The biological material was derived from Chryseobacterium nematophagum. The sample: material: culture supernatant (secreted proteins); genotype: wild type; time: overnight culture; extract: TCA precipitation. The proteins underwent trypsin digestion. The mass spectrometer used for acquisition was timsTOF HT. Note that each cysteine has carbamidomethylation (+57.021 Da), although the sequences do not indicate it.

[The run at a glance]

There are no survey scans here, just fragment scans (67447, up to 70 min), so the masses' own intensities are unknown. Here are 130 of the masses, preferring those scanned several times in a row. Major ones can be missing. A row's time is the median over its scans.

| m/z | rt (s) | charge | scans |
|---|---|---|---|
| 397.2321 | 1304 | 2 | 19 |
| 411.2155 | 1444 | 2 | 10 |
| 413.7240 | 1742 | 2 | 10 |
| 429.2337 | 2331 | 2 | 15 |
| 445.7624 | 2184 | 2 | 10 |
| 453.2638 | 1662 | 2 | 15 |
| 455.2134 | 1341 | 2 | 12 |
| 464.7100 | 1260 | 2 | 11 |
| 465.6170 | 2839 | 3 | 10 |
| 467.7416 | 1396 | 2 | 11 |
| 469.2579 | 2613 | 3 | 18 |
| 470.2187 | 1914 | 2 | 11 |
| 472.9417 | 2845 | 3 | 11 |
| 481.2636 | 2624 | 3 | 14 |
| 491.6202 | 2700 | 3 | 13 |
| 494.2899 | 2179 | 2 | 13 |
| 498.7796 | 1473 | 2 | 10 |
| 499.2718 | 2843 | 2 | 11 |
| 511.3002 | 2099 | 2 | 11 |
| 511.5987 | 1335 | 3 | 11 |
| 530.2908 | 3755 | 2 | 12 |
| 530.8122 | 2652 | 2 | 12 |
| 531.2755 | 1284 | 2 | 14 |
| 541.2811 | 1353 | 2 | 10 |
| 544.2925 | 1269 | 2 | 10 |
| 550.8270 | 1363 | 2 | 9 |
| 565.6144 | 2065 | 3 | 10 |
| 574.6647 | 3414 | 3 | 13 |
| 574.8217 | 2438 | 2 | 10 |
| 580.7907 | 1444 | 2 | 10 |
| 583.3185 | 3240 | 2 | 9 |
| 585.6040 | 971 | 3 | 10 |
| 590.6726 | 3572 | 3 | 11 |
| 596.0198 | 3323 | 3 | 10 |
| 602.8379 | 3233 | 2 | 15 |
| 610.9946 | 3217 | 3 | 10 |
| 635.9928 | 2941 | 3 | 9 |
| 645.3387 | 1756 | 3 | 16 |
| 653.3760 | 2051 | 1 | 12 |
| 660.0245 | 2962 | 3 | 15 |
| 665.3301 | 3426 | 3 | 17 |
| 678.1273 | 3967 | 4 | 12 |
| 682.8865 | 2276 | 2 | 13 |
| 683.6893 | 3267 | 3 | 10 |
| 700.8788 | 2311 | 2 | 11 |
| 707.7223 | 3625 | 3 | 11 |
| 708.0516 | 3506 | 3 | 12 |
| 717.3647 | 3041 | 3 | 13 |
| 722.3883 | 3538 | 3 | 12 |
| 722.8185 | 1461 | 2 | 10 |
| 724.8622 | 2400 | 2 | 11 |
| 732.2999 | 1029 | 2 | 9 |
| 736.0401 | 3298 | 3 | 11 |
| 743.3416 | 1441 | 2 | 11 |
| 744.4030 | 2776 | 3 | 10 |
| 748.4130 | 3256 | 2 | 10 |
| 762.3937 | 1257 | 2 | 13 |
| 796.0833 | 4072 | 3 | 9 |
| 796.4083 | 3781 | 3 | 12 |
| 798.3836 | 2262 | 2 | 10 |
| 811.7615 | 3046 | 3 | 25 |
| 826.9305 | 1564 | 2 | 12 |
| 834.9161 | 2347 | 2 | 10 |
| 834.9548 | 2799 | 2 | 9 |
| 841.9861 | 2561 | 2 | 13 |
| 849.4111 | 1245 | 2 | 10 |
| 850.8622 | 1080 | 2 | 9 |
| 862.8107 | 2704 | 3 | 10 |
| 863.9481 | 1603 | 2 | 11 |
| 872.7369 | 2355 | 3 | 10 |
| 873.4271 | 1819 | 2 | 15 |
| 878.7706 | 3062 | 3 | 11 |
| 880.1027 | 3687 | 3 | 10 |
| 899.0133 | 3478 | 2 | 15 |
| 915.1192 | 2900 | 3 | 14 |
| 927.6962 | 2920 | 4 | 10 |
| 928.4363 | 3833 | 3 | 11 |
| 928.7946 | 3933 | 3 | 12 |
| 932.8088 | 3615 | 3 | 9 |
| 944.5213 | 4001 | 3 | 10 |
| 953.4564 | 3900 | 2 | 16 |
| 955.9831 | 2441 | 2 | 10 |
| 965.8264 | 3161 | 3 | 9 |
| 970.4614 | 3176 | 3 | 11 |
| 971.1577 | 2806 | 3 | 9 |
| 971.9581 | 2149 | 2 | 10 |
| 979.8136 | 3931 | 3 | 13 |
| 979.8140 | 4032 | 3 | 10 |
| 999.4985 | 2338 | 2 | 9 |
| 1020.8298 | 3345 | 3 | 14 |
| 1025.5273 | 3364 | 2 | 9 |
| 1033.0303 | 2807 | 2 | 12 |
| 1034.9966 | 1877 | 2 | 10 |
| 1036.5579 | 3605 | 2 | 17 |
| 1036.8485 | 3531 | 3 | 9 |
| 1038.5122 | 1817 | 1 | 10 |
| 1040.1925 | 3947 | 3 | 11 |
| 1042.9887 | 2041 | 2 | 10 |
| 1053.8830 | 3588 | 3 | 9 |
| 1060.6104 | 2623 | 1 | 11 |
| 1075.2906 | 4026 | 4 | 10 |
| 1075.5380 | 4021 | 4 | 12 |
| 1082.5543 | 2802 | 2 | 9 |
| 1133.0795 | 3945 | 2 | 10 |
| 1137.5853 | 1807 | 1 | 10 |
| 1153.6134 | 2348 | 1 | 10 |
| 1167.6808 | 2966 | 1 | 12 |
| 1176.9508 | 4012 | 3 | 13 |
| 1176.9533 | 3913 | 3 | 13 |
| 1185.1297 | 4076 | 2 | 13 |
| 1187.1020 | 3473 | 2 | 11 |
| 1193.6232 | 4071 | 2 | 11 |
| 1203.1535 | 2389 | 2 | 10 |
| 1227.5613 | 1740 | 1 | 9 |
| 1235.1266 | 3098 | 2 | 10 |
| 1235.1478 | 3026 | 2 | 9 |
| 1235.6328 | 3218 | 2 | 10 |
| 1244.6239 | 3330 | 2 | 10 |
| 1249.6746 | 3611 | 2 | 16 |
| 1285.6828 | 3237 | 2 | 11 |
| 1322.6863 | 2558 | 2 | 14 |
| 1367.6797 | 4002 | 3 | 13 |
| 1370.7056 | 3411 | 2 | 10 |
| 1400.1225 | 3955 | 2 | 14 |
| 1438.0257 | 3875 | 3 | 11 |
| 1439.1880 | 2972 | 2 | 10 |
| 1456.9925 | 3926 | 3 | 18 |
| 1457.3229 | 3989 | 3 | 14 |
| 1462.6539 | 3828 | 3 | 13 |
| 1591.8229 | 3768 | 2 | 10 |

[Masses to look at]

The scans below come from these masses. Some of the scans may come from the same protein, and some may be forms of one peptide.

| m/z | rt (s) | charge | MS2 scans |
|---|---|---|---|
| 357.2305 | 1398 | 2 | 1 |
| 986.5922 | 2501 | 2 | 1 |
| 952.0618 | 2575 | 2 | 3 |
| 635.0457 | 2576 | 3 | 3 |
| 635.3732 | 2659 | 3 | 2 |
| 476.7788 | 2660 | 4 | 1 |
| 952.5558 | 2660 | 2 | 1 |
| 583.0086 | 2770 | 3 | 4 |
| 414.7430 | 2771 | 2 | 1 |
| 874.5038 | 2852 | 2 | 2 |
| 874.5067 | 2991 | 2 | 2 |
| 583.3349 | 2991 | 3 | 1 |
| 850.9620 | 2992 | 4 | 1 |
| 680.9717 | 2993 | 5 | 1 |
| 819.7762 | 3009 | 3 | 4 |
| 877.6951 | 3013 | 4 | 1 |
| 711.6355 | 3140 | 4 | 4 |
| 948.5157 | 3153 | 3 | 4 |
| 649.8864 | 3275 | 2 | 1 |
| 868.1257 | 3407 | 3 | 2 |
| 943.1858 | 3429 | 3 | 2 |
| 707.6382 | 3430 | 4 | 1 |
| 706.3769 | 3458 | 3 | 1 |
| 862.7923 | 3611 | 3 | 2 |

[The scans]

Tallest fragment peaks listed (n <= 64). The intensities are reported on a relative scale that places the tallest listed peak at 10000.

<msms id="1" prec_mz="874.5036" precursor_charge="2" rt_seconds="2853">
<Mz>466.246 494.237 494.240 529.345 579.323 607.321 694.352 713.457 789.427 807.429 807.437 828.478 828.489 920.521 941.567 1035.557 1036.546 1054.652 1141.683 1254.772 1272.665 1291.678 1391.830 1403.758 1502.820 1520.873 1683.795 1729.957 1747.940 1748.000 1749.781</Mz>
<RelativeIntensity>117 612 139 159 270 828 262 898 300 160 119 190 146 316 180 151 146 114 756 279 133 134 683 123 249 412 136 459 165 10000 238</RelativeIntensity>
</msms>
Matched peaks:
494.237 → b4
579.323 → a5
607.321 → b5
694.352 → b6
713.457 → y7
789.427 → b7-18
807.437 → b7
828.478 → y8
920.521 → b8
941.567 → y9
1035.557 → b9
1054.652 → y10
1141.683 → y11
1254.772 → y12
1272.665 → b12-18
1391.830 → y13
1403.758 → b13
1502.820 → b14
1520.873 → y14
1748.000 → prec
Likeliest peptide: NIQ[+0.9840]HISIIDPTGIVVK, likely, 70% / N[+0.9840]IQHISIIDPTGIVVK, unlikely, 15% / NIQ[+0.9840]HLSIIDPTGIVVK, unlikely, 15%

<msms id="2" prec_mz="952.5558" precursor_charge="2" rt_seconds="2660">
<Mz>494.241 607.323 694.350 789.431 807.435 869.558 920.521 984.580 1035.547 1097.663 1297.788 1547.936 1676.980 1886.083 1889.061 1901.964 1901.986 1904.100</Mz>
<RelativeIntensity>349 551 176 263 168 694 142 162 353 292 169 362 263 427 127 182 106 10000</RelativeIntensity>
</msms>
Matched peaks:
494.241 → b4
607.323 → b5
694.350 → b6
789.431 → b7-18
807.435 → b7
869.558 → y8
920.521 → b8
984.580 → y9
1035.547 → b9
1097.663 → y10
1297.788 → y12
1547.936 → y14
1676.980 → y15
1904.100 → prec
Likeliest peptide: NIQ[+0.9840]HISIIDPTGIVVKR, likely, 65% / N[+0.9840]IQHISIIDPTGIVVKR, unlikely, 15% / NIQ[+0.9840]HLSIIDPTGIVVKR, unlikely, 15%

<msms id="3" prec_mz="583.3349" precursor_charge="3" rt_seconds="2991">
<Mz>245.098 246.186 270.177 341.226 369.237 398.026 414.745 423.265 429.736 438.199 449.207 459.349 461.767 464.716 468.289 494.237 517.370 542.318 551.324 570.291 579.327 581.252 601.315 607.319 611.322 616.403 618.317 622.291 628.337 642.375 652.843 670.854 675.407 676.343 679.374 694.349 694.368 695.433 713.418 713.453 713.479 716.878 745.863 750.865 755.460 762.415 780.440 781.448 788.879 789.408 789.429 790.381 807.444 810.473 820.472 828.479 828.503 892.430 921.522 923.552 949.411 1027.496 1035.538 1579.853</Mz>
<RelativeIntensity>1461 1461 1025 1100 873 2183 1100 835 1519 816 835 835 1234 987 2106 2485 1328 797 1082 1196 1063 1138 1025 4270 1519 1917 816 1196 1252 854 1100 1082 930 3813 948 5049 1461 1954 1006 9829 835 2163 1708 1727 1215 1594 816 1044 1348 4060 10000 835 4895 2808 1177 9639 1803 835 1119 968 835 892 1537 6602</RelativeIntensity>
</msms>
Matched peaks:
414.745 → y8^2
494.237 → b4
579.327 → a5
607.319 → b5
616.403 → y6
676.343 → b6-18
694.349 → b6
695.433 → y7-18
713.453 → y7
789.429 → b7-18
807.444 → b7
810.473 → y8-18
828.479 → y8
923.552 → y9-18
1035.538 → b9
Likeliest peptide: N[+0.9840]IQHISIIDPTGIVVK, possible, 55% / NIQ[+0.9840]HISIIDPTGIVVK, unlikely, 20% / N[+0.9840]IQHLSIIDPTGIVVK, unlikely, 10%

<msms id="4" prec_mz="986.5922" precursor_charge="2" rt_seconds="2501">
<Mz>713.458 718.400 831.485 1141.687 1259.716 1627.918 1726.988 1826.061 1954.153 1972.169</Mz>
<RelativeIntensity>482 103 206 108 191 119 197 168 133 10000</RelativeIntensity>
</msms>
Matched peaks:
713.458 → y7
718.400 → b6
831.485 → b7
1141.687 → y11
1259.716 → b11
1627.918 → b15
1726.988 → b16
1826.061 → b17
1972.169 → prec
Likeliest peptide: PKNIQHISIIDPTGIVVK, probable, 90%

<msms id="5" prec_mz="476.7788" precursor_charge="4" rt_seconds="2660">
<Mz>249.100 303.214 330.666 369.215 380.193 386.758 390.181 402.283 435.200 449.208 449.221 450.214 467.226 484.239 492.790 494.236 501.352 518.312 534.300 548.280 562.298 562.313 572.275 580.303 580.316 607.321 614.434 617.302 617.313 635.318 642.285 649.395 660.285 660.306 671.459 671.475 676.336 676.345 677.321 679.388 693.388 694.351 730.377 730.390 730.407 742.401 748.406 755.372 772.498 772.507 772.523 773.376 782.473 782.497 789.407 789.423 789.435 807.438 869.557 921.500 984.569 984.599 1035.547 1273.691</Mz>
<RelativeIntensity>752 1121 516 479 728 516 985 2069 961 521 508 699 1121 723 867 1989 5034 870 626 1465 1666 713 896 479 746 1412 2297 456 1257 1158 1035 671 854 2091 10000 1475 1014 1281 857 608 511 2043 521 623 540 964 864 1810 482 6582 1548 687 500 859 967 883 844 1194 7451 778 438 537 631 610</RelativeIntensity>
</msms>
Matched peaks:
303.214 → y2
369.215 → PTGI internal
380.193 → IQ[+0.9840]H internal
386.758 → y7^2
402.283 → y3
467.226 → Q[+0.9840]HIS internal
492.790 → y9^2
494.236 → b4
501.352 → y4
607.321 → b5
614.434 → y5
649.395 → y12^2
671.459 → y6
676.345 → b6-18
677.321 → b6-17
694.351 → b6
772.507 → y7
789.423 → b7-18
807.438 → b7
869.557 → y8
1035.547 → b9
Likeliest peptide: NIQ[+0.9840]HISIIDPTGIVVKR, possible, 45% / N[+0.9840]IQHISIIDPTGIVVKR, possible, 45% / N[+0.9840]IQHLSIIDPTGIVVKR, unlikely, 10%

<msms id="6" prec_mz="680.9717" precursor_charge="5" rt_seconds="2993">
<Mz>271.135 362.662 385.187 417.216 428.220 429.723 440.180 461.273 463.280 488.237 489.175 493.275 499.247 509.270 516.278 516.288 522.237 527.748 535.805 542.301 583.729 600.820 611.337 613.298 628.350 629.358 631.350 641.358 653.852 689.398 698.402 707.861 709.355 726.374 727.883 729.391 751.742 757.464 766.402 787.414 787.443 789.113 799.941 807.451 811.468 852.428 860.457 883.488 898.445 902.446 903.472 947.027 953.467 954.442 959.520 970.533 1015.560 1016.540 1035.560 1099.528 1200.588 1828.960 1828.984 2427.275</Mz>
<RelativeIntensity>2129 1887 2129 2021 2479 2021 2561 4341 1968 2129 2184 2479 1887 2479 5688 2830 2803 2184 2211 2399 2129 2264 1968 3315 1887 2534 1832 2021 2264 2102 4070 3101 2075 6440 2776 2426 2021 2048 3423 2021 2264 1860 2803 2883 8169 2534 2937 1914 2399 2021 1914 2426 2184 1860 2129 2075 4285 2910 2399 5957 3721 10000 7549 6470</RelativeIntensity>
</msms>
Matched peaks:
417.216 → y7-18^2
461.273 → y4
516.278 → PGVYV internal
535.805 → b10-17^2
811.468 → b8
1035.560 → y18^2
1099.528 → y9
1200.588 → y10
1828.960 → y16
2427.275 → y21
Likeliest peptide: IKNPSSALYLEDLKPGVYVITFTM[+15.9949]KDNSIK, possible, 60%

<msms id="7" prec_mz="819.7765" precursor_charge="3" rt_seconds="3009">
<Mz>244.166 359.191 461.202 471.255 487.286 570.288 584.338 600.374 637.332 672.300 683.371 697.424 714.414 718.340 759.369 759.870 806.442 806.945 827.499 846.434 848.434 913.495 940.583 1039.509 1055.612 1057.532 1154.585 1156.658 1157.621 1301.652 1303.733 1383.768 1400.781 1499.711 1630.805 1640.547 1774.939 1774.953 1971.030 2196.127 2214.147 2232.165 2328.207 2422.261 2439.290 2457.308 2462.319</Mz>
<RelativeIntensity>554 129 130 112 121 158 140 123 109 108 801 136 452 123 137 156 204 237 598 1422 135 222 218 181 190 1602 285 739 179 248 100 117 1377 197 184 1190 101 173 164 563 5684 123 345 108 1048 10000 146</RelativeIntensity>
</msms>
Matched peaks:
244.166 → y2
359.191 → y3
461.202 → PFTD internal
471.255 → NIKD internal
487.286 → y4
570.288 → b5
600.374 → y5
672.300 → PNPFTD internal
683.371 → b6
714.414 → y6
718.340 → PENTIY internal
759.369 → b13^2
759.870 → b13^2 isotope
806.442 → y14^2
806.945 → y14^2 isotope
827.499 → y7
846.434 → b7
940.583 → y8
1055.612 → y9
1057.532 → b9
1154.585 → b10
1156.658 → y10
1301.652 → b11
1303.733 → y11
1400.781 → y12
1499.711 → b13-18
1630.805 → b14
1774.939 → y15
1971.030 → b17
2196.127 → b19-18
2214.147 → b19
2232.165 → y19
2457.308 → prec
Likeliest peptide: KPENTIYPNPFTDILNIKDPK, confident, 99%

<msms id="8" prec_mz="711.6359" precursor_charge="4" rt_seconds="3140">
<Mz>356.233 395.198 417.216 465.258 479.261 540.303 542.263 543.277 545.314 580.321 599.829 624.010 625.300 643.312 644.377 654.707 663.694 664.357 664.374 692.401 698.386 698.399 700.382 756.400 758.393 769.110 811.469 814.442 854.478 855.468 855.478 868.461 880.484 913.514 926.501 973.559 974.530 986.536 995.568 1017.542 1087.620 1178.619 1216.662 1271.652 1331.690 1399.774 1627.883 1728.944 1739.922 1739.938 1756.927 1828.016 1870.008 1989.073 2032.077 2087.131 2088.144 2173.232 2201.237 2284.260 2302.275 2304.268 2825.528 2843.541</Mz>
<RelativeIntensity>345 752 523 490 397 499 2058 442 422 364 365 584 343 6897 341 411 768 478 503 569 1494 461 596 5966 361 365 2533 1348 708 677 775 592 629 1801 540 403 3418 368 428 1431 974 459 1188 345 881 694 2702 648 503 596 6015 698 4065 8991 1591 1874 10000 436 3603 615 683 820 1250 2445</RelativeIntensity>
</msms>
Matched peaks:
356.233 → b3
395.198 → y3
417.216 → PGVY internal
479.261 → b9-17^2
542.263 → y4
599.829 → b11-18^2
624.010 → y16^3
625.300 → y5-18
643.312 → y5
663.694 → b18^3
692.401 → y6-64
698.386 → b7
700.382 → y12^2
756.400 → y6
811.469 → b8
814.442 → y14^2
855.468 → y7
913.514 → b17^2
926.501 → y16-18^2
974.530 → b9
986.536 → b18-17^2
1087.620 → b10
1216.662 → b11
1331.690 → b12
1399.774 → y12
1627.883 → y14
1756.927 → y15
1870.008 → y16
1989.073 → b18
2088.144 → b19
2173.232 → a20
2201.237 → b20
2284.260 → b21-18
2302.275 → b21
2843.541 → prec
Likeliest peptide: IKNPSSALYLEDLKPGVYVITFTM[+15.9949]K, confident, 99%

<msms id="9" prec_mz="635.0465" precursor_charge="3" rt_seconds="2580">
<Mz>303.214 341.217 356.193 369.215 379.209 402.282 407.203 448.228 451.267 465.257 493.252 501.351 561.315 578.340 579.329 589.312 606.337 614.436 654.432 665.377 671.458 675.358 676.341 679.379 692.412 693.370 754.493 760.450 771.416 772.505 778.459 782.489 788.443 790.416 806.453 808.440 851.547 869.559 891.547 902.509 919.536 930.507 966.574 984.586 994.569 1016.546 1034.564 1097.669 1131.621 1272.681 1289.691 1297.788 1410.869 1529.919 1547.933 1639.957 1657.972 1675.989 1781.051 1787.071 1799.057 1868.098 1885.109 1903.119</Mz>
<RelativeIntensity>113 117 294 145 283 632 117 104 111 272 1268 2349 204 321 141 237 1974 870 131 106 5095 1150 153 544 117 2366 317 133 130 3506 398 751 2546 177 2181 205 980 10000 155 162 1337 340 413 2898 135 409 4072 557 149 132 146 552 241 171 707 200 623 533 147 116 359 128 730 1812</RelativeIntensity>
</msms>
Matched peaks:
303.214 → y2
356.193 → b3
369.215 → PTGI internal
379.209 → IQH internal
402.282 → y3
451.267 → b8-18^2
465.257 → a4
493.252 → b4
501.351 → y4
578.340 → a5
589.312 → b5-17
606.337 → b5
614.436 → y5
654.432 → y6-17
665.377 → a6
671.458 → y6
675.358 → b6-18
676.341 → b6-17
693.370 → b6
754.493 → y7-18
772.505 → y7
778.459 → a7
788.443 → b7-18
806.453 → b7
851.547 → y8-18
869.559 → y8
891.547 → a8
902.509 → b8-17
919.536 → b8
966.574 → y9-18
984.586 → y9
1016.546 → b9-18
1034.564 → b9
1097.669 → y10
1131.621 → b10
1289.691 → b12
1297.788 → y12
1410.869 → y13
1529.919 → y14-18
1547.933 → y14
1657.972 → y15-18
1675.989 → y15
1903.119 → prec
Likeliest peptide: NIQHISIIDPTGIVVKR, probable, 90% / NIQHLSIIDPTGIVVKR, unlikely, 5%
The I/L forms fit the peaks equally well.

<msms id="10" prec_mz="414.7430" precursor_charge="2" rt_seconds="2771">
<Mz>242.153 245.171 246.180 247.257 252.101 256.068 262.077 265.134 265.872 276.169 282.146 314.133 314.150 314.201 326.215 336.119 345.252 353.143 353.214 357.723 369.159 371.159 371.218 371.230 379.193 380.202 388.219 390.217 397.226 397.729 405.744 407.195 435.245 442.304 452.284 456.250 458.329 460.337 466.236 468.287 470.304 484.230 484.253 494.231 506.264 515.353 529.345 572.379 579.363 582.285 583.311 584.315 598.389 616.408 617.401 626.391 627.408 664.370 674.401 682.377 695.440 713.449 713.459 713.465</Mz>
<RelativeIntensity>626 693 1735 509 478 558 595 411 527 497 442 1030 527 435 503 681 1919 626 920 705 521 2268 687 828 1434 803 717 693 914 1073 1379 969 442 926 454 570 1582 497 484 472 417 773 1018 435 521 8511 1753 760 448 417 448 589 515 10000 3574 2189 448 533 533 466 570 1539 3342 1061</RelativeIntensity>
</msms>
Matched peaks:
246.180 → y2
314.133 → b3
345.252 → y3
353.143 → b4-18
371.159 → b4
371.230 → TGIV internal
405.744 → prec-18^2
458.329 → y4
466.236 → b5-18
515.353 → y5
583.311 → b6
598.389 → y6-18
616.408 → y6
664.370 → b7-18
682.377 → b7
695.440 → y7-18
713.459 → y7
Likeliest peptide: DPTGIVVK, confident, 99%

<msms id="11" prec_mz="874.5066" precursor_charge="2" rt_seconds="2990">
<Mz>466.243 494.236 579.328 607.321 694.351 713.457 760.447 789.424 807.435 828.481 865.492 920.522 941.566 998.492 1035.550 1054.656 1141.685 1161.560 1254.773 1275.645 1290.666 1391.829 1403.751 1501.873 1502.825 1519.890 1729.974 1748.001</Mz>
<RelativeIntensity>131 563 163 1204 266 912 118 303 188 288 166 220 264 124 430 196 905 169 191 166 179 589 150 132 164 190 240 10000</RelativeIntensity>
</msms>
Relative to scan 4, the neutral mass is about 224.17 Da lighter. The peaks in common include that scan's y7 and y11. Shifted by that mass: that scan's b6 to 494.236 (b4 here), b7 to 607.321 (b5 here), b11 to 1035.550 (b9 here), b15 to 1403.751 (b13 here), b16 to 1502.825 (b14 here).
Matched peaks:
466.243 → a4
494.236 → b4
579.328 → a5
607.321 → b5
694.351 → b6
713.457 → y7
760.447 → y14^2
789.424 → b7-18
807.435 → b7
828.481 → y8
865.492 → prec-18^2
920.522 → b8
941.566 → y9
1035.550 → b9
1054.656 → y10
1141.685 → y11
1254.773 → y12
1290.666 → b12
1391.829 → y13
1403.751 → b13
1501.873 → y14-18
1502.825 → b14
1519.890 → y14
1748.001 → prec
Likeliest peptide: N[+0.9840]IQHISIIDPTGIVVK, likely, 80% / N[+0.9840]IQHLSIIDPTGIVVK, unlikely, 15%
The I/L forms fit the peaks equally well.

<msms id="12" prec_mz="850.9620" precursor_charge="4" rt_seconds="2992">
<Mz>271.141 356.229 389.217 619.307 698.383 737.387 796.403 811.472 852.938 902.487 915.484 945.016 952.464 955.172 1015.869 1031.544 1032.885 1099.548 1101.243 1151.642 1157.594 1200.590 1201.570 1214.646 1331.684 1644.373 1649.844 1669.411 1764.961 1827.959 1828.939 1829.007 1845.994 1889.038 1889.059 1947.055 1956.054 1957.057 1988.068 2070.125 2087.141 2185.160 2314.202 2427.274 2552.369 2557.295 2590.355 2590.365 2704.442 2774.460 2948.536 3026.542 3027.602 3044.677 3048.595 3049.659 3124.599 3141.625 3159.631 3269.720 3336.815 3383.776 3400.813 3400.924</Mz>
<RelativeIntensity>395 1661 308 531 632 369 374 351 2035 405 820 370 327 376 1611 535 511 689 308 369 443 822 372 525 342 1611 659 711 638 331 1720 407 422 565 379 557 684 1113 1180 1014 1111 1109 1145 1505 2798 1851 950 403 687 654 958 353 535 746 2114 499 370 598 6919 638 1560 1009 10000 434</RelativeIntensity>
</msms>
Relative to scan 8, this peptide measures about 557.30 Da heavier. Recurring here: that scan's b3, b7, b8 and b12. Moved by the same mass: that scan's y4 to 1099.548 (y9 here), y5 to 1200.590 (y10 here), y12 to 1957.057 (y17 here), y14 to 2185.160 (y19 here), y15 to 2314.202 (y20 here).
Matched peaks:
356.229 → b3
619.307 → PSSALY internal
698.383 → b7
811.472 → b8
952.464 → y8
1015.869 → y27^3
1099.548 → y9
1151.642 → b21^2
1157.594 → y20^2
1200.590 → y10
1331.684 → b12
1644.373 → y29^2
1764.961 → y16-64
1828.939 → y16
1957.057 → y17
2070.125 → y18
2185.160 → y19
2314.202 → y20
2427.274 → y21
2590.355 → y22
2774.460 → y24
2948.536 → y26
3027.602 → y27-18
3124.599 → b28-17
3141.625 → b28
3159.631 → y28
3269.720 → y29-18
3400.813 → prec
Likeliest peptide: IKNPSSALYLEDLKPGVYVITFTM[+15.9949]KDNSIK, confident, 99%

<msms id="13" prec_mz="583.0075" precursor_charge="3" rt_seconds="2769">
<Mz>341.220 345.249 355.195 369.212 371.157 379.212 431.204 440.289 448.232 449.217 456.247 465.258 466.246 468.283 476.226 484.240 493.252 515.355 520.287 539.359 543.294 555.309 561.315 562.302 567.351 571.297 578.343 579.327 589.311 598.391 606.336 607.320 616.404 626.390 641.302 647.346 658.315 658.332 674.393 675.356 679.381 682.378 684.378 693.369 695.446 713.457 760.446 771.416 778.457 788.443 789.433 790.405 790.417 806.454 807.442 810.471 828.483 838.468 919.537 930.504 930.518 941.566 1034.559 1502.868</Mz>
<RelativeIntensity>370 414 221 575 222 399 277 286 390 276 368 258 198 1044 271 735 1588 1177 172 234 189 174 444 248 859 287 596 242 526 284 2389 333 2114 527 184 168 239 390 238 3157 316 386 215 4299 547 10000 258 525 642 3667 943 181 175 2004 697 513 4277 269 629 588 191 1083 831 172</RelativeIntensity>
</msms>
Compared with scan 9, the neutral mass is about 156.12 Da lighter. The peaks in common include that scan's b4, b5, b6, b7, b8 and b9. Moved by the same mass: that scan's y8 to 713.457 (y7 here), y9 to 828.483 (y8 here), y10 to 941.566 (y9 here).
Matched peaks:
345.249 → y3
369.212 → PTGI internal
371.157 → DPTG internal
379.212 → IQH internal
465.258 → a4
468.283 → PTGIV internal
476.226 → b4-17
493.252 → b4
515.355 → y5
567.351 → PTGIVV internal
578.343 → a5
589.311 → b5-17
598.391 → y6-18
606.336 → b5
616.404 → y6
675.356 → b6-18
693.369 → b6
695.446 → y7-18
713.457 → y7
760.446 → y14^2
778.457 → a7
788.443 → b7-18
789.433 → b7-17
806.454 → b7
810.471 → y8-18
828.483 → y8
919.537 → b8
941.566 → y9
1034.559 → b9
1502.868 → y14-17
Likeliest peptide: NIQHISIIDPTGIVVK, probable, 90% / NIQHLSIIDPTGIVVK, unlikely, 5%
The I/L forms fit the peaks equally well.

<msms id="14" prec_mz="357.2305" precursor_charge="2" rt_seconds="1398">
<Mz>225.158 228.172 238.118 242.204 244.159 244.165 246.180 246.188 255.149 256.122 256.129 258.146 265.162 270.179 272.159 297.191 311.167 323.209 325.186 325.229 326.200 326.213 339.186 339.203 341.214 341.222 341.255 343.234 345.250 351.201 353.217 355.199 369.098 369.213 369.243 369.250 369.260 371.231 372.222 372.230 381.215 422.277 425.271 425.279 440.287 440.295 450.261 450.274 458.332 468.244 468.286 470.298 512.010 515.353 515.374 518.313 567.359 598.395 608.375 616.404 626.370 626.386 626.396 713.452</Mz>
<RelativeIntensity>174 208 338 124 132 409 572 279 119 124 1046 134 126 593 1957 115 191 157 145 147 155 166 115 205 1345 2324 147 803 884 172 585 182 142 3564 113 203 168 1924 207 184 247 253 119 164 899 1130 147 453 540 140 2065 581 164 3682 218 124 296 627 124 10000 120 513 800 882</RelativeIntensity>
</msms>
Compared with scan 10, this peptide measures about 115.02 Da lighter. Recurring here: scan 10's y2, y3, y4, y5 and y6. Moved by the same mass: that scan's b4 to 256.129 (b3 here), b6 to 468.286 (b5 here), b7 to 567.359 (b6 here).
Matched peaks:
228.172 → y2-18
238.118 → b3-18
246.180 → y2
256.129 → b3
270.179 → GIV internal
272.159 → TGI internal
345.250 → y3
351.201 → b4-18
369.213 → b4
369.250 → GIVV internal
371.231 → TGIV internal
440.287 → a5
450.274 → b5-18
458.332 → y4
468.286 → b5
515.353 → y5
567.359 → b6
598.395 → y6-18
616.404 → y6
713.452 → prec
Likeliest peptide: PTGIVVK, confident, 99%

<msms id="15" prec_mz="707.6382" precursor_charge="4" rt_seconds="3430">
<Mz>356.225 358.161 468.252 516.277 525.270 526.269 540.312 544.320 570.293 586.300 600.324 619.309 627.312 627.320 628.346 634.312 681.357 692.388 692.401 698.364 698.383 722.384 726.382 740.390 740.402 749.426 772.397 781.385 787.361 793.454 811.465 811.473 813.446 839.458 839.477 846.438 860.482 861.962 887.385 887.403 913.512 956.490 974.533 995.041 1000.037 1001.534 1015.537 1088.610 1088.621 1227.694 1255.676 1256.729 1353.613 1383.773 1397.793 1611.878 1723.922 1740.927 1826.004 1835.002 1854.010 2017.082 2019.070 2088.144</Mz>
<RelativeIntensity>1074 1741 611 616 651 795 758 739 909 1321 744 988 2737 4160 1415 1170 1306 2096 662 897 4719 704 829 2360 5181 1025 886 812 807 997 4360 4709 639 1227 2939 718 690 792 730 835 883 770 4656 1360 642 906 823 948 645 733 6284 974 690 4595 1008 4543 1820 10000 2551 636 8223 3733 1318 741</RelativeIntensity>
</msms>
Compared with scan 8, the neutral mass is about 15.99 Da lighter. Shared peaks include that scan's b3, b7, b8, b9, b17^2 and b19. Moved by the same mass: scan 8's y4 to 526.269, y5 to 627.320, y6 to 740.402, y7 to 839.477, y12 to 1383.773.
Matched peaks:
356.225 → b3
358.161 → LED internal
526.269 → y4
540.312 → b5
544.320 → b10^2
600.324 → b11-17^2
619.309 → PSSALY internal
627.320 → y5
628.346 → y11^2
681.357 → b7-17
692.388 → y12^2
698.383 → b7
722.384 → y6-18
740.402 → y6
793.454 → b8-18
811.465 → b8
839.477 → y7
861.962 → y15-18^2
913.512 → b17^2
974.533 → b9
995.041 → b18^2
1000.037 → y17-18^2
1255.676 → y11
1383.773 → y12
1611.878 → y14
1723.922 → y15-17
1740.927 → y15
1826.004 → b17
1854.010 → y16
2017.082 → y17
2088.144 → b19
Likeliest peptide: IKNPSSALYLEDLKPGVYVITFTMK, confident, 99%

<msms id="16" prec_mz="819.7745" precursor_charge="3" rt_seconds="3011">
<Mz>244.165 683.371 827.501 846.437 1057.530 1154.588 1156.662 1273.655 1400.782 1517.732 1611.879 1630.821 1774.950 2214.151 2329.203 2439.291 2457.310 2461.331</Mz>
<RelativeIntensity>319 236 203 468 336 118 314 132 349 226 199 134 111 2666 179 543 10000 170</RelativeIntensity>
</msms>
Same precursor as scan 7 and at about the same time. Shared peaks include scan 7's b10, b14, b19, y2, y7, y10, y12 and y15.
Matched peaks:
244.165 → y2
683.371 → b6
827.501 → y7
846.437 → b7
1057.530 → b9
1154.588 → b10
1156.662 → y10
1400.782 → y12
1517.732 → b13
1611.879 → y14
1630.821 → b14
1774.950 → y15
2214.151 → b19
2329.203 → y20
2457.310 → prec
Likeliest peptide: KPENTIYPNPFTDILNIKDPK, probable, 90%

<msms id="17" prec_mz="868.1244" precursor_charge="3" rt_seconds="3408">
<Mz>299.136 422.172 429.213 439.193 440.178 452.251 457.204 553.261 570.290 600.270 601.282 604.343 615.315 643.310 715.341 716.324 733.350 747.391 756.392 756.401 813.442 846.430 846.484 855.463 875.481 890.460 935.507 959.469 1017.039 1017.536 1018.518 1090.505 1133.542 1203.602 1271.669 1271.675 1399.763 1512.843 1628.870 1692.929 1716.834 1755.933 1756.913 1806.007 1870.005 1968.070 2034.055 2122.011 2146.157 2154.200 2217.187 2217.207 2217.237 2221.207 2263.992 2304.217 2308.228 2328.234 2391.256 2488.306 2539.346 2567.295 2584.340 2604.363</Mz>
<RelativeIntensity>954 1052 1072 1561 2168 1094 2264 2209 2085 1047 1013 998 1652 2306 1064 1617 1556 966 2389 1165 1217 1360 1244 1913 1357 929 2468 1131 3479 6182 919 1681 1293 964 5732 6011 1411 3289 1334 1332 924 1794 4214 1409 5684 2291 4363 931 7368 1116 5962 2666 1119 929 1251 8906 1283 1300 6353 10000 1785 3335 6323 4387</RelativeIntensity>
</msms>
Against scan 8, the neutral mass is about 241.16 Da lighter. Recurring here: that scan's y5, y6, y7, y12, y15 and y16. Moved by the same mass: scan 8's b9 to 733.350 (b7 here), b12 to 1090.505 (b10 here).
Matched peaks:
299.136 → b3
439.193 → b5-18
440.178 → b5-17
457.204 → b5
553.261 → b6-17
570.290 → b6
643.310 → y5
715.341 → b7-18
716.324 → b7-17
733.350 → b7
756.392 → y6
846.430 → b8
855.463 → y7
935.507 → y16^2
1017.039 → y17^2
1017.536 → y17^2 isotope
1018.518 → y8
1090.505 → b10
1203.602 → b11
1271.669 → y11
1399.763 → y12
1512.843 → y13
1692.929 → y15-64
1756.913 → y15
1806.007 → y16-64
1870.005 → y16
2146.157 → y18
2217.187 → y19
2304.217 → y20
2391.256 → y21
2488.306 → y22
Likeliest peptide: NPSSALYLEDLKPGVYVITFTM[+15.9949]K, confident, 99%

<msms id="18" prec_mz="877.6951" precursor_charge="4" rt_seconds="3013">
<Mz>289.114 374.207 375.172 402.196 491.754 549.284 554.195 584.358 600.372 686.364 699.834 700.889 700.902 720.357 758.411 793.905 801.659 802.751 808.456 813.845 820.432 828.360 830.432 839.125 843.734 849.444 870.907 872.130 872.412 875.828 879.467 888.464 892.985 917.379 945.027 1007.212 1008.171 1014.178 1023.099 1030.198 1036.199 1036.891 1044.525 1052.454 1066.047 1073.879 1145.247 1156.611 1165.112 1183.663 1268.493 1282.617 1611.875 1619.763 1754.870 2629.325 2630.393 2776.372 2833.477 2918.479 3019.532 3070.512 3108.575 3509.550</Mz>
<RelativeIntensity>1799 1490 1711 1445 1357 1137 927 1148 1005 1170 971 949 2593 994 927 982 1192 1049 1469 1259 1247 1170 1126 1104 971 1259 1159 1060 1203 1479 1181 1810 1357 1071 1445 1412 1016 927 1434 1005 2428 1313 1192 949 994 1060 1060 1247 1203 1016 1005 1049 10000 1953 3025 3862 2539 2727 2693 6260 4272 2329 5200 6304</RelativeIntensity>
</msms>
Matched peaks:
289.114 → b3
374.207 → IYP internal
402.196 → b4
600.372 → y5
700.889 → y12^2
879.467 → y15-17^2
1036.199 → y28^3
1073.879 → y29^3
1156.611 → y20-17^2
1165.112 → y20^2
1611.875 → y14
2776.372 → b26-18
2918.479 → y26
3019.532 → y27
Likeliest peptide: SSNLSTSEASSKPENTIYPNPFTDILNIKDPK, probable, 90%

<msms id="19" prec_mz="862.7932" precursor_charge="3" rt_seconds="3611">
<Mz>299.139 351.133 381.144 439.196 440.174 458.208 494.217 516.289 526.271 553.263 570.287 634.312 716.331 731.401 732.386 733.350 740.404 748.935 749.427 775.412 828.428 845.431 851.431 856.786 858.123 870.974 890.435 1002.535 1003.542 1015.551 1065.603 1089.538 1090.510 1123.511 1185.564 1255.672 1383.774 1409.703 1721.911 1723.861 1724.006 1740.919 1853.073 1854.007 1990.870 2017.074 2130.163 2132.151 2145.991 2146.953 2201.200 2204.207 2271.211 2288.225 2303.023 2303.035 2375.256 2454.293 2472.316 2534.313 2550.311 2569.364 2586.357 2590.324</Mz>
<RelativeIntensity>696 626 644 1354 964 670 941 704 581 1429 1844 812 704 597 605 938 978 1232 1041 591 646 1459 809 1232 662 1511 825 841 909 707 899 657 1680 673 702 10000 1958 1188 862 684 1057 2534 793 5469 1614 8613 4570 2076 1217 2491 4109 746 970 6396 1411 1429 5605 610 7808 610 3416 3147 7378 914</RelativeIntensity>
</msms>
Against scan 17, the neutral mass is about 15.99 Da lighter. Recurring here: that scan's b3, b6, b7 and b10. Moved by the same mass: that scan's y6 to 740.404, y8 to 1002.535, y11 to 1255.672, y12 to 1383.774, y15 to 1740.919.
Matched peaks:
299.139 → b3
439.196 → b5-18
440.174 → b5-17
526.271 → y4
553.263 → b6-17
570.287 → b6
716.331 → b7-17
733.350 → b7
740.404 → y6
748.935 → y13^2
828.428 → b8-18
856.786 → prec-18^3
870.974 → y15^2
1002.535 → y8
1003.542 → y8 isotope
1090.510 → b10
1185.564 → b11-18
1255.672 → y11
1383.774 → y12
1740.919 → y15
1854.007 → y16
2017.074 → y17
2130.163 → y18
2201.200 → y19
2271.211 → y20-17
2288.225 → y20
2375.256 → y21
2454.293 → y22-18
2472.316 → y22
2586.357 → prec
Likeliest peptide: NPSSALYLEDLKPGVYVITFTMK, confident, 99%

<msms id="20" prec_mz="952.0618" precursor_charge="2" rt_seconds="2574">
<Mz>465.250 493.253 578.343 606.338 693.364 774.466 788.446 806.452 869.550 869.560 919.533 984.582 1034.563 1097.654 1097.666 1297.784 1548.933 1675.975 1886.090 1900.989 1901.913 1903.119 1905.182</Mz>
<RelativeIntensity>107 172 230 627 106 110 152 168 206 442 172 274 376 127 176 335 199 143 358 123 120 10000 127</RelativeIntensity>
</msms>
The same neutral mass as scan 9, in a different charge state and at about the same time. Shared peaks include that scan's b7, b8, b9, y8, y9, y10, y12 and y15.
Matched peaks:
493.253 → b4
578.343 → a5
606.338 → b5
693.364 → b6
774.466 → y14^2
788.446 → b7-18
806.452 → b7
869.560 → y8
919.533 → b8
984.582 → y9
1034.563 → b9
1097.666 → y10
1297.784 → y12
1675.975 → y15
1903.119 → prec
Likeliest peptide: NIQHISIIDPTGIVVKR, probable, 90% / NIQHLSIIDPTGIVVKR, unlikely, 5%
The I/L forms fit the peaks equally well.

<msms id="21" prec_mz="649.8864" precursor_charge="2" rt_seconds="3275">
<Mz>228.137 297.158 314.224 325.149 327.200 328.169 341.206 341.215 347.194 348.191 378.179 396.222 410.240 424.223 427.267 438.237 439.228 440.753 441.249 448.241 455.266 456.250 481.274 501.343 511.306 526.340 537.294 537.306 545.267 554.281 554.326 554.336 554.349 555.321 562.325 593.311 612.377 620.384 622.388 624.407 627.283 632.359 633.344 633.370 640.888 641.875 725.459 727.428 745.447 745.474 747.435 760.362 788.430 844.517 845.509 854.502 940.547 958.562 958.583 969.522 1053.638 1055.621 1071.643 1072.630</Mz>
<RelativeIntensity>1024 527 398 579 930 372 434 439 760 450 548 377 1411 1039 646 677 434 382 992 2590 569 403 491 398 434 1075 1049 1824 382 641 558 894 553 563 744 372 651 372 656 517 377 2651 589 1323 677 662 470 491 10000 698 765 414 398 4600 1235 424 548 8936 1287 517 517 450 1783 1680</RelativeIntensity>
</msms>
Matched peaks:
228.137 → b3
341.215 → b4
347.194 → y3
427.267 → a5
438.237 → b5-17
448.241 → y4
455.266 → b5
537.306 → b6-17
554.326 → b6
612.377 → y12-18^2
632.359 → y6
640.888 → prec-18^2
727.428 → y7-18
745.447 → y7
844.517 → y8
940.547 → y9-18
958.562 → y9
1053.638 → y10-18
1071.643 → y10
Likeliest peptide: GGILNVLALTAEK, confident, 99%

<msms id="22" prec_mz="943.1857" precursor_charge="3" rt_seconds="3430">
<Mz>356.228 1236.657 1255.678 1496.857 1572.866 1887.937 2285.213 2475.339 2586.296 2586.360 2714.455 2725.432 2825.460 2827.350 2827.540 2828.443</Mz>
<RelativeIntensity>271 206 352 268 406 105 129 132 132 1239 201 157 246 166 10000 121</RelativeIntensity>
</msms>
Relative to scan 12, the neutral mass is about 573.28 Da lighter. Recurring here: that scan's b3. Shifted by that mass: scan 12's y16 to 1255.678 (y11 here), y18 to 1496.857 (y13 here), y28 to 2586.360 (y23 here).
Matched peaks:
356.228 → b3
1236.657 → y22^2
1255.678 → y11
1496.857 → y13
1572.866 → b14
2586.360 → y23
2714.455 → y24
2827.540 → prec
Likeliest peptide: IKNPSSALYLEDLKPGVYVITFTMK, possible, 60%

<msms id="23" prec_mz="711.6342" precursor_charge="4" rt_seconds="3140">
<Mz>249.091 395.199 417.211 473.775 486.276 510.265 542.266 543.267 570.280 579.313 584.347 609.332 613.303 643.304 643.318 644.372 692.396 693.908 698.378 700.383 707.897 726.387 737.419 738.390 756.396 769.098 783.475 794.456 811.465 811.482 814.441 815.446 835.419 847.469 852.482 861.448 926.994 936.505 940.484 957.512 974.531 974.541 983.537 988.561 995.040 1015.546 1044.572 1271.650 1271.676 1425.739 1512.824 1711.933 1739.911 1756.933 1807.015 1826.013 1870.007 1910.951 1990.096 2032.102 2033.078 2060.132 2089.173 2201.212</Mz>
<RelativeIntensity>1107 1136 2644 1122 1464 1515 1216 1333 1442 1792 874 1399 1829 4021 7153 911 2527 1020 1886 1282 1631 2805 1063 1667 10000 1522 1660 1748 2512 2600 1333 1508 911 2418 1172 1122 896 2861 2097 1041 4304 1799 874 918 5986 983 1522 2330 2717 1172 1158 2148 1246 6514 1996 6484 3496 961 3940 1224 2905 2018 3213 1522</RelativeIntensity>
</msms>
Same precursor as scan 8 and at about the same time. Shared peaks include scan 8's y3, y4, y5, y6, y12^2, y14^2, y15 and y16.
Matched peaks:
249.091 → TM[+15.9949] internal
395.199 → y3
417.211 → PGVY internal
542.266 → y4
579.313 → y5-64
609.332 → b17^3
643.318 → y5
692.396 → y6-64
698.378 → b7
700.383 → y12^2
738.390 → y6-18
756.396 → y6
783.475 → a8
794.456 → b8-17
811.465 → b8
814.441 → y14^2
926.994 → y16-17^2
957.512 → b9-17
974.531 → b9
995.040 → b18^2
1044.572 → b19^2
1271.676 → y11
1512.824 → y13
1739.911 → y15-17
1756.933 → y15
1826.013 → b17
1870.007 → y16
2033.078 → y17
2201.212 → b20
Likeliest peptide: IKNPSSALYLEDLKPGVYVITFTM[+15.9949]K, confident, 98%

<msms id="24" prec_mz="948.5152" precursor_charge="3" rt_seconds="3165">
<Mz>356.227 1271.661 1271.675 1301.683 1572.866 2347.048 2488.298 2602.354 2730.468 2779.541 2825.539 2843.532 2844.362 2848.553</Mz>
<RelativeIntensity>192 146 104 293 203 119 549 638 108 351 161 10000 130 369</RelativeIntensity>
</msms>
Matched peaks:
356.227 → b3
1271.675 → y11
1301.683 → y23^2
1572.866 → b14
2488.298 → y22
2602.354 → y23
2730.468 → y24
2843.532 → prec
Likeliest peptide: IKNPSSALYLEDLKPGVYVITFTM[+15.9949]K, possible, 60%

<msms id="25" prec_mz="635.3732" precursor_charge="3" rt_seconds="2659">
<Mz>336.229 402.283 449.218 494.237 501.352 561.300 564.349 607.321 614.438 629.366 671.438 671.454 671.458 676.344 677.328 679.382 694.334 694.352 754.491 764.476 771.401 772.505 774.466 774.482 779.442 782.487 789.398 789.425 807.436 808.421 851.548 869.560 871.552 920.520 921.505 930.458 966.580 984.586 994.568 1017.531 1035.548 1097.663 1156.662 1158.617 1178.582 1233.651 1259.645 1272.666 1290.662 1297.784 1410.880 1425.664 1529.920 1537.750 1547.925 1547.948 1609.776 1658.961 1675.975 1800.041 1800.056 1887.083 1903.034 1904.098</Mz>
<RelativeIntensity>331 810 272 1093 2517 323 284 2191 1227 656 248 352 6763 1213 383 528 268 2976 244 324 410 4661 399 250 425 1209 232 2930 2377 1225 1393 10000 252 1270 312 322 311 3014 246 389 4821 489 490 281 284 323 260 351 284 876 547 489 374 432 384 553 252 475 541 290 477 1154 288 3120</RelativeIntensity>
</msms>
Against scan 9, this peptide measures about 0.98 Da heavier. The peaks in common include that scan's y7, y8, y9, y10, y12, y13, y14 and y15. Shifted by that mass: scan 9's b4 to 494.237, b5 to 607.321, b6 to 694.352, b7 to 807.436, b8 to 920.520.
Matched peaks:
336.229 → y6^2
402.283 → y3
494.237 → b4
501.352 → y4
607.321 → b5
614.438 → y5
629.366 → prec-18^3
671.458 → y6
676.344 → b6-18
677.328 → b6-17
694.352 → b6
754.491 → y7-18
772.505 → y7
774.466 → y14^2
779.442 → a7
789.425 → b7-18
807.436 → b7
851.548 → y8-18
869.560 → y8
920.520 → b8
966.580 → y9-18
984.586 → y9
1017.531 → b9-18
1035.548 → b9
1097.663 → y10
1233.651 → b11
1272.666 → b12-18
1290.662 → b12
1297.784 → y12
1410.880 → y13
1529.920 → y14-18
1547.925 → y14
1658.961 → y15-17
1675.975 → y15
1904.098 → prec
Likeliest peptide: N[+0.9840]IQHISIIDPTGIVVKR, likely, 70% / N[+0.9840]IQHLSIIDPTGIVVKR, unlikely, 15% / NIQ[+0.9840]HISIIDPTGIVVKR, unlikely, 15%

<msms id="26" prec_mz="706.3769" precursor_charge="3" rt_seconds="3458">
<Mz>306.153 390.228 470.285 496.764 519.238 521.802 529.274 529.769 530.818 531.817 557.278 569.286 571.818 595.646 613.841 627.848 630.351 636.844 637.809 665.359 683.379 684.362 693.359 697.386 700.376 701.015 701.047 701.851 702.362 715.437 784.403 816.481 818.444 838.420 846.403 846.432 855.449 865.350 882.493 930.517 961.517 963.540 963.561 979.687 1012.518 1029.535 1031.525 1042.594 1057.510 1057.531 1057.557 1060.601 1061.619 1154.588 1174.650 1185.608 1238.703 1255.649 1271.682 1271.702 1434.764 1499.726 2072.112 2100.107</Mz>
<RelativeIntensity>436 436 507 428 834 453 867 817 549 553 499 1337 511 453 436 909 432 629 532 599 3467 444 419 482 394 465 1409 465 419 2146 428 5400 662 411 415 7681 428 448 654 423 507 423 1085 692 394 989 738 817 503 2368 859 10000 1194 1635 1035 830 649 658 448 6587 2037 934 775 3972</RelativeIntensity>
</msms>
Relative to scan 16, this peptide measures about 340.19 Da lighter. Recurring here: that scan's b6, b7, b9 and b10. Shifted by that mass: that scan's y10 to 816.481 (y7 here), y12 to 1060.601 (y9 here), y14 to 1271.702 (y11 here), y15 to 1434.764 (y12 here).
Matched peaks:
521.802 → y9-18^2
529.274 → b9^2
569.286 → b10-17^2
627.848 → y11-17^2
665.359 → b6-18
683.379 → b6
700.376 → prec-18^3
701.851 → b12^2
715.437 → y6
816.481 → y7
818.444 → a7
846.432 → b7
963.561 → y8
1029.535 → a9
1042.594 → y9-18
1057.531 → b9
1060.601 → y9
1154.588 → b10
1174.650 → y10
1271.702 → y11
1434.764 → y12
1499.726 → b13-18
Likeliest peptide: KPENTIYPNPFTDILNIK, probable, 90%

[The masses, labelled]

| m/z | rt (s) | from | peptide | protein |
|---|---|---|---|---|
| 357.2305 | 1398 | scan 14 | PTGIVVK | T9SS C-terminal target domain-containing protein (A0A3M7LEM2) |
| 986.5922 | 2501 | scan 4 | PKNIQHISIIDPTGIVVK | T9SS C-terminal target domain-containing protein (A0A3M7LEM2) |
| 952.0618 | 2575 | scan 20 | NIQHISIIDPTGIVVKR | T9SS C-terminal target domain-containing protein (A0A3M7LEM2) |
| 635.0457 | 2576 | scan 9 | NIQHISIIDPTGIVVKR | T9SS C-terminal target domain-containing protein (A0A3M7LEM2) |
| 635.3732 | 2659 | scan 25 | N[+0.9840]IQHISIIDPTGIVVKR (site uncertain) | T9SS C-terminal target domain-containing protein (A0A3M7LEM2) |
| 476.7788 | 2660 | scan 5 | NIQ[+0.9840]HISIIDPTGIVVKR (site uncertain) | T9SS C-terminal target domain-containing protein (A0A3M7LEM2) |
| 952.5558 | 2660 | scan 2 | NIQ[+0.9840]HISIIDPTGIVVKR (site uncertain) | T9SS C-terminal target domain-containing protein (A0A3M7LEM2) |
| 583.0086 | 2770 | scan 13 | NIQHISIIDPTGIVVK | T9SS C-terminal target domain-containing protein (A0A3M7LEM2) |
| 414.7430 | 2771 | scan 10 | DPTGIVVK | T9SS C-terminal target domain-containing protein (A0A3M7LEM2) |
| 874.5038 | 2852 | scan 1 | NIQ[+0.9840]HISIIDPTGIVVK (site uncertain) | T9SS C-terminal target domain-containing protein (A0A3M7LEM2) |
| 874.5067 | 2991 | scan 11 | N[+0.9840]IQHISIIDPTGIVVK (I or L uncertain) | T9SS C-terminal target domain-containing protein (A0A3M7LEM2) |
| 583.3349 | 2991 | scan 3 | N[+0.9840]IQHISIIDPTGIVVK (site uncertain) | T9SS C-terminal target domain-containing protein (A0A3M7LEM2) |
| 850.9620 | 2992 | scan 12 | IKNPSSALYLEDLKPGVYVITFTM[+15.9949]KDNSIK | T9SS C-terminal target domain-containing protein (A0A3M7LEM2) |
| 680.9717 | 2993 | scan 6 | IKNPSSALYLEDLKPGVYVITFTM[+15.9949]KDNSIK (uncertain) | T9SS C-terminal target domain-containing protein (A0A3M7LEM2), if the peptide is right |
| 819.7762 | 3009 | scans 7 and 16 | KPENTIYPNPFTDILNIKDPK | T9SS C-terminal target domain-containing protein (A0A3M7LEM2) |
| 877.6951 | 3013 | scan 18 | SSNLSTSEASSKPENTIYPNPFTDILNIKDPK | T9SS C-terminal target domain-containing protein (A0A3M7LEM2) |
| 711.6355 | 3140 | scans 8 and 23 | IKNPSSALYLEDLKPGVYVITFTM[+15.9949]K | T9SS C-terminal target domain-containing protein (A0A3M7LEM2) |
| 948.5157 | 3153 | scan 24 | IKNPSSALYLEDLKPGVYVITFTM[+15.9949]K (uncertain) | T9SS C-terminal target domain-containing protein (A0A3M7LEM2), if the peptide is right |
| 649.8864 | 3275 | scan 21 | GGILNVLALTAEK | T9SS C-terminal target domain-containing protein (A0A3M7LEM2) |
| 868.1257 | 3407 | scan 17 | NPSSALYLEDLKPGVYVITFTM[+15.9949]K | T9SS C-terminal target domain-containing protein (A0A3M7LEM2) |
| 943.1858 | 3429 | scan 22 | IKNPSSALYLEDLKPGVYVITFTMK (uncertain) | T9SS C-terminal target domain-containing protein (A0A3M7LEM2), if the peptide is right |
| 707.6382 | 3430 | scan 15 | IKNPSSALYLEDLKPGVYVITFTMK | T9SS C-terminal target domain-containing protein (A0A3M7LEM2) |
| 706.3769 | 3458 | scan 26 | KPENTIYPNPFTDILNIK | T9SS C-terminal target domain-containing protein (A0A3M7LEM2) |
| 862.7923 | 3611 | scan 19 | NPSSALYLEDLKPGVYVITFTMK | T9SS C-terminal target domain-containing protein (A0A3M7LEM2) |

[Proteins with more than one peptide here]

- Scans 1, 2, 3, 4, 5, 7, 8, 9, 10, 11, 12, 13, 14, 15, 16, 17, 18, 19, 20, 21, 23, 25 and 26: 12 peptides of T9SS C-terminal target domain-containing protein (D1632_04235, A0A3M7LEM2). These scans cover residues 224-315 of its 322 residues. Scans 6, 22 and 24 may belong here too.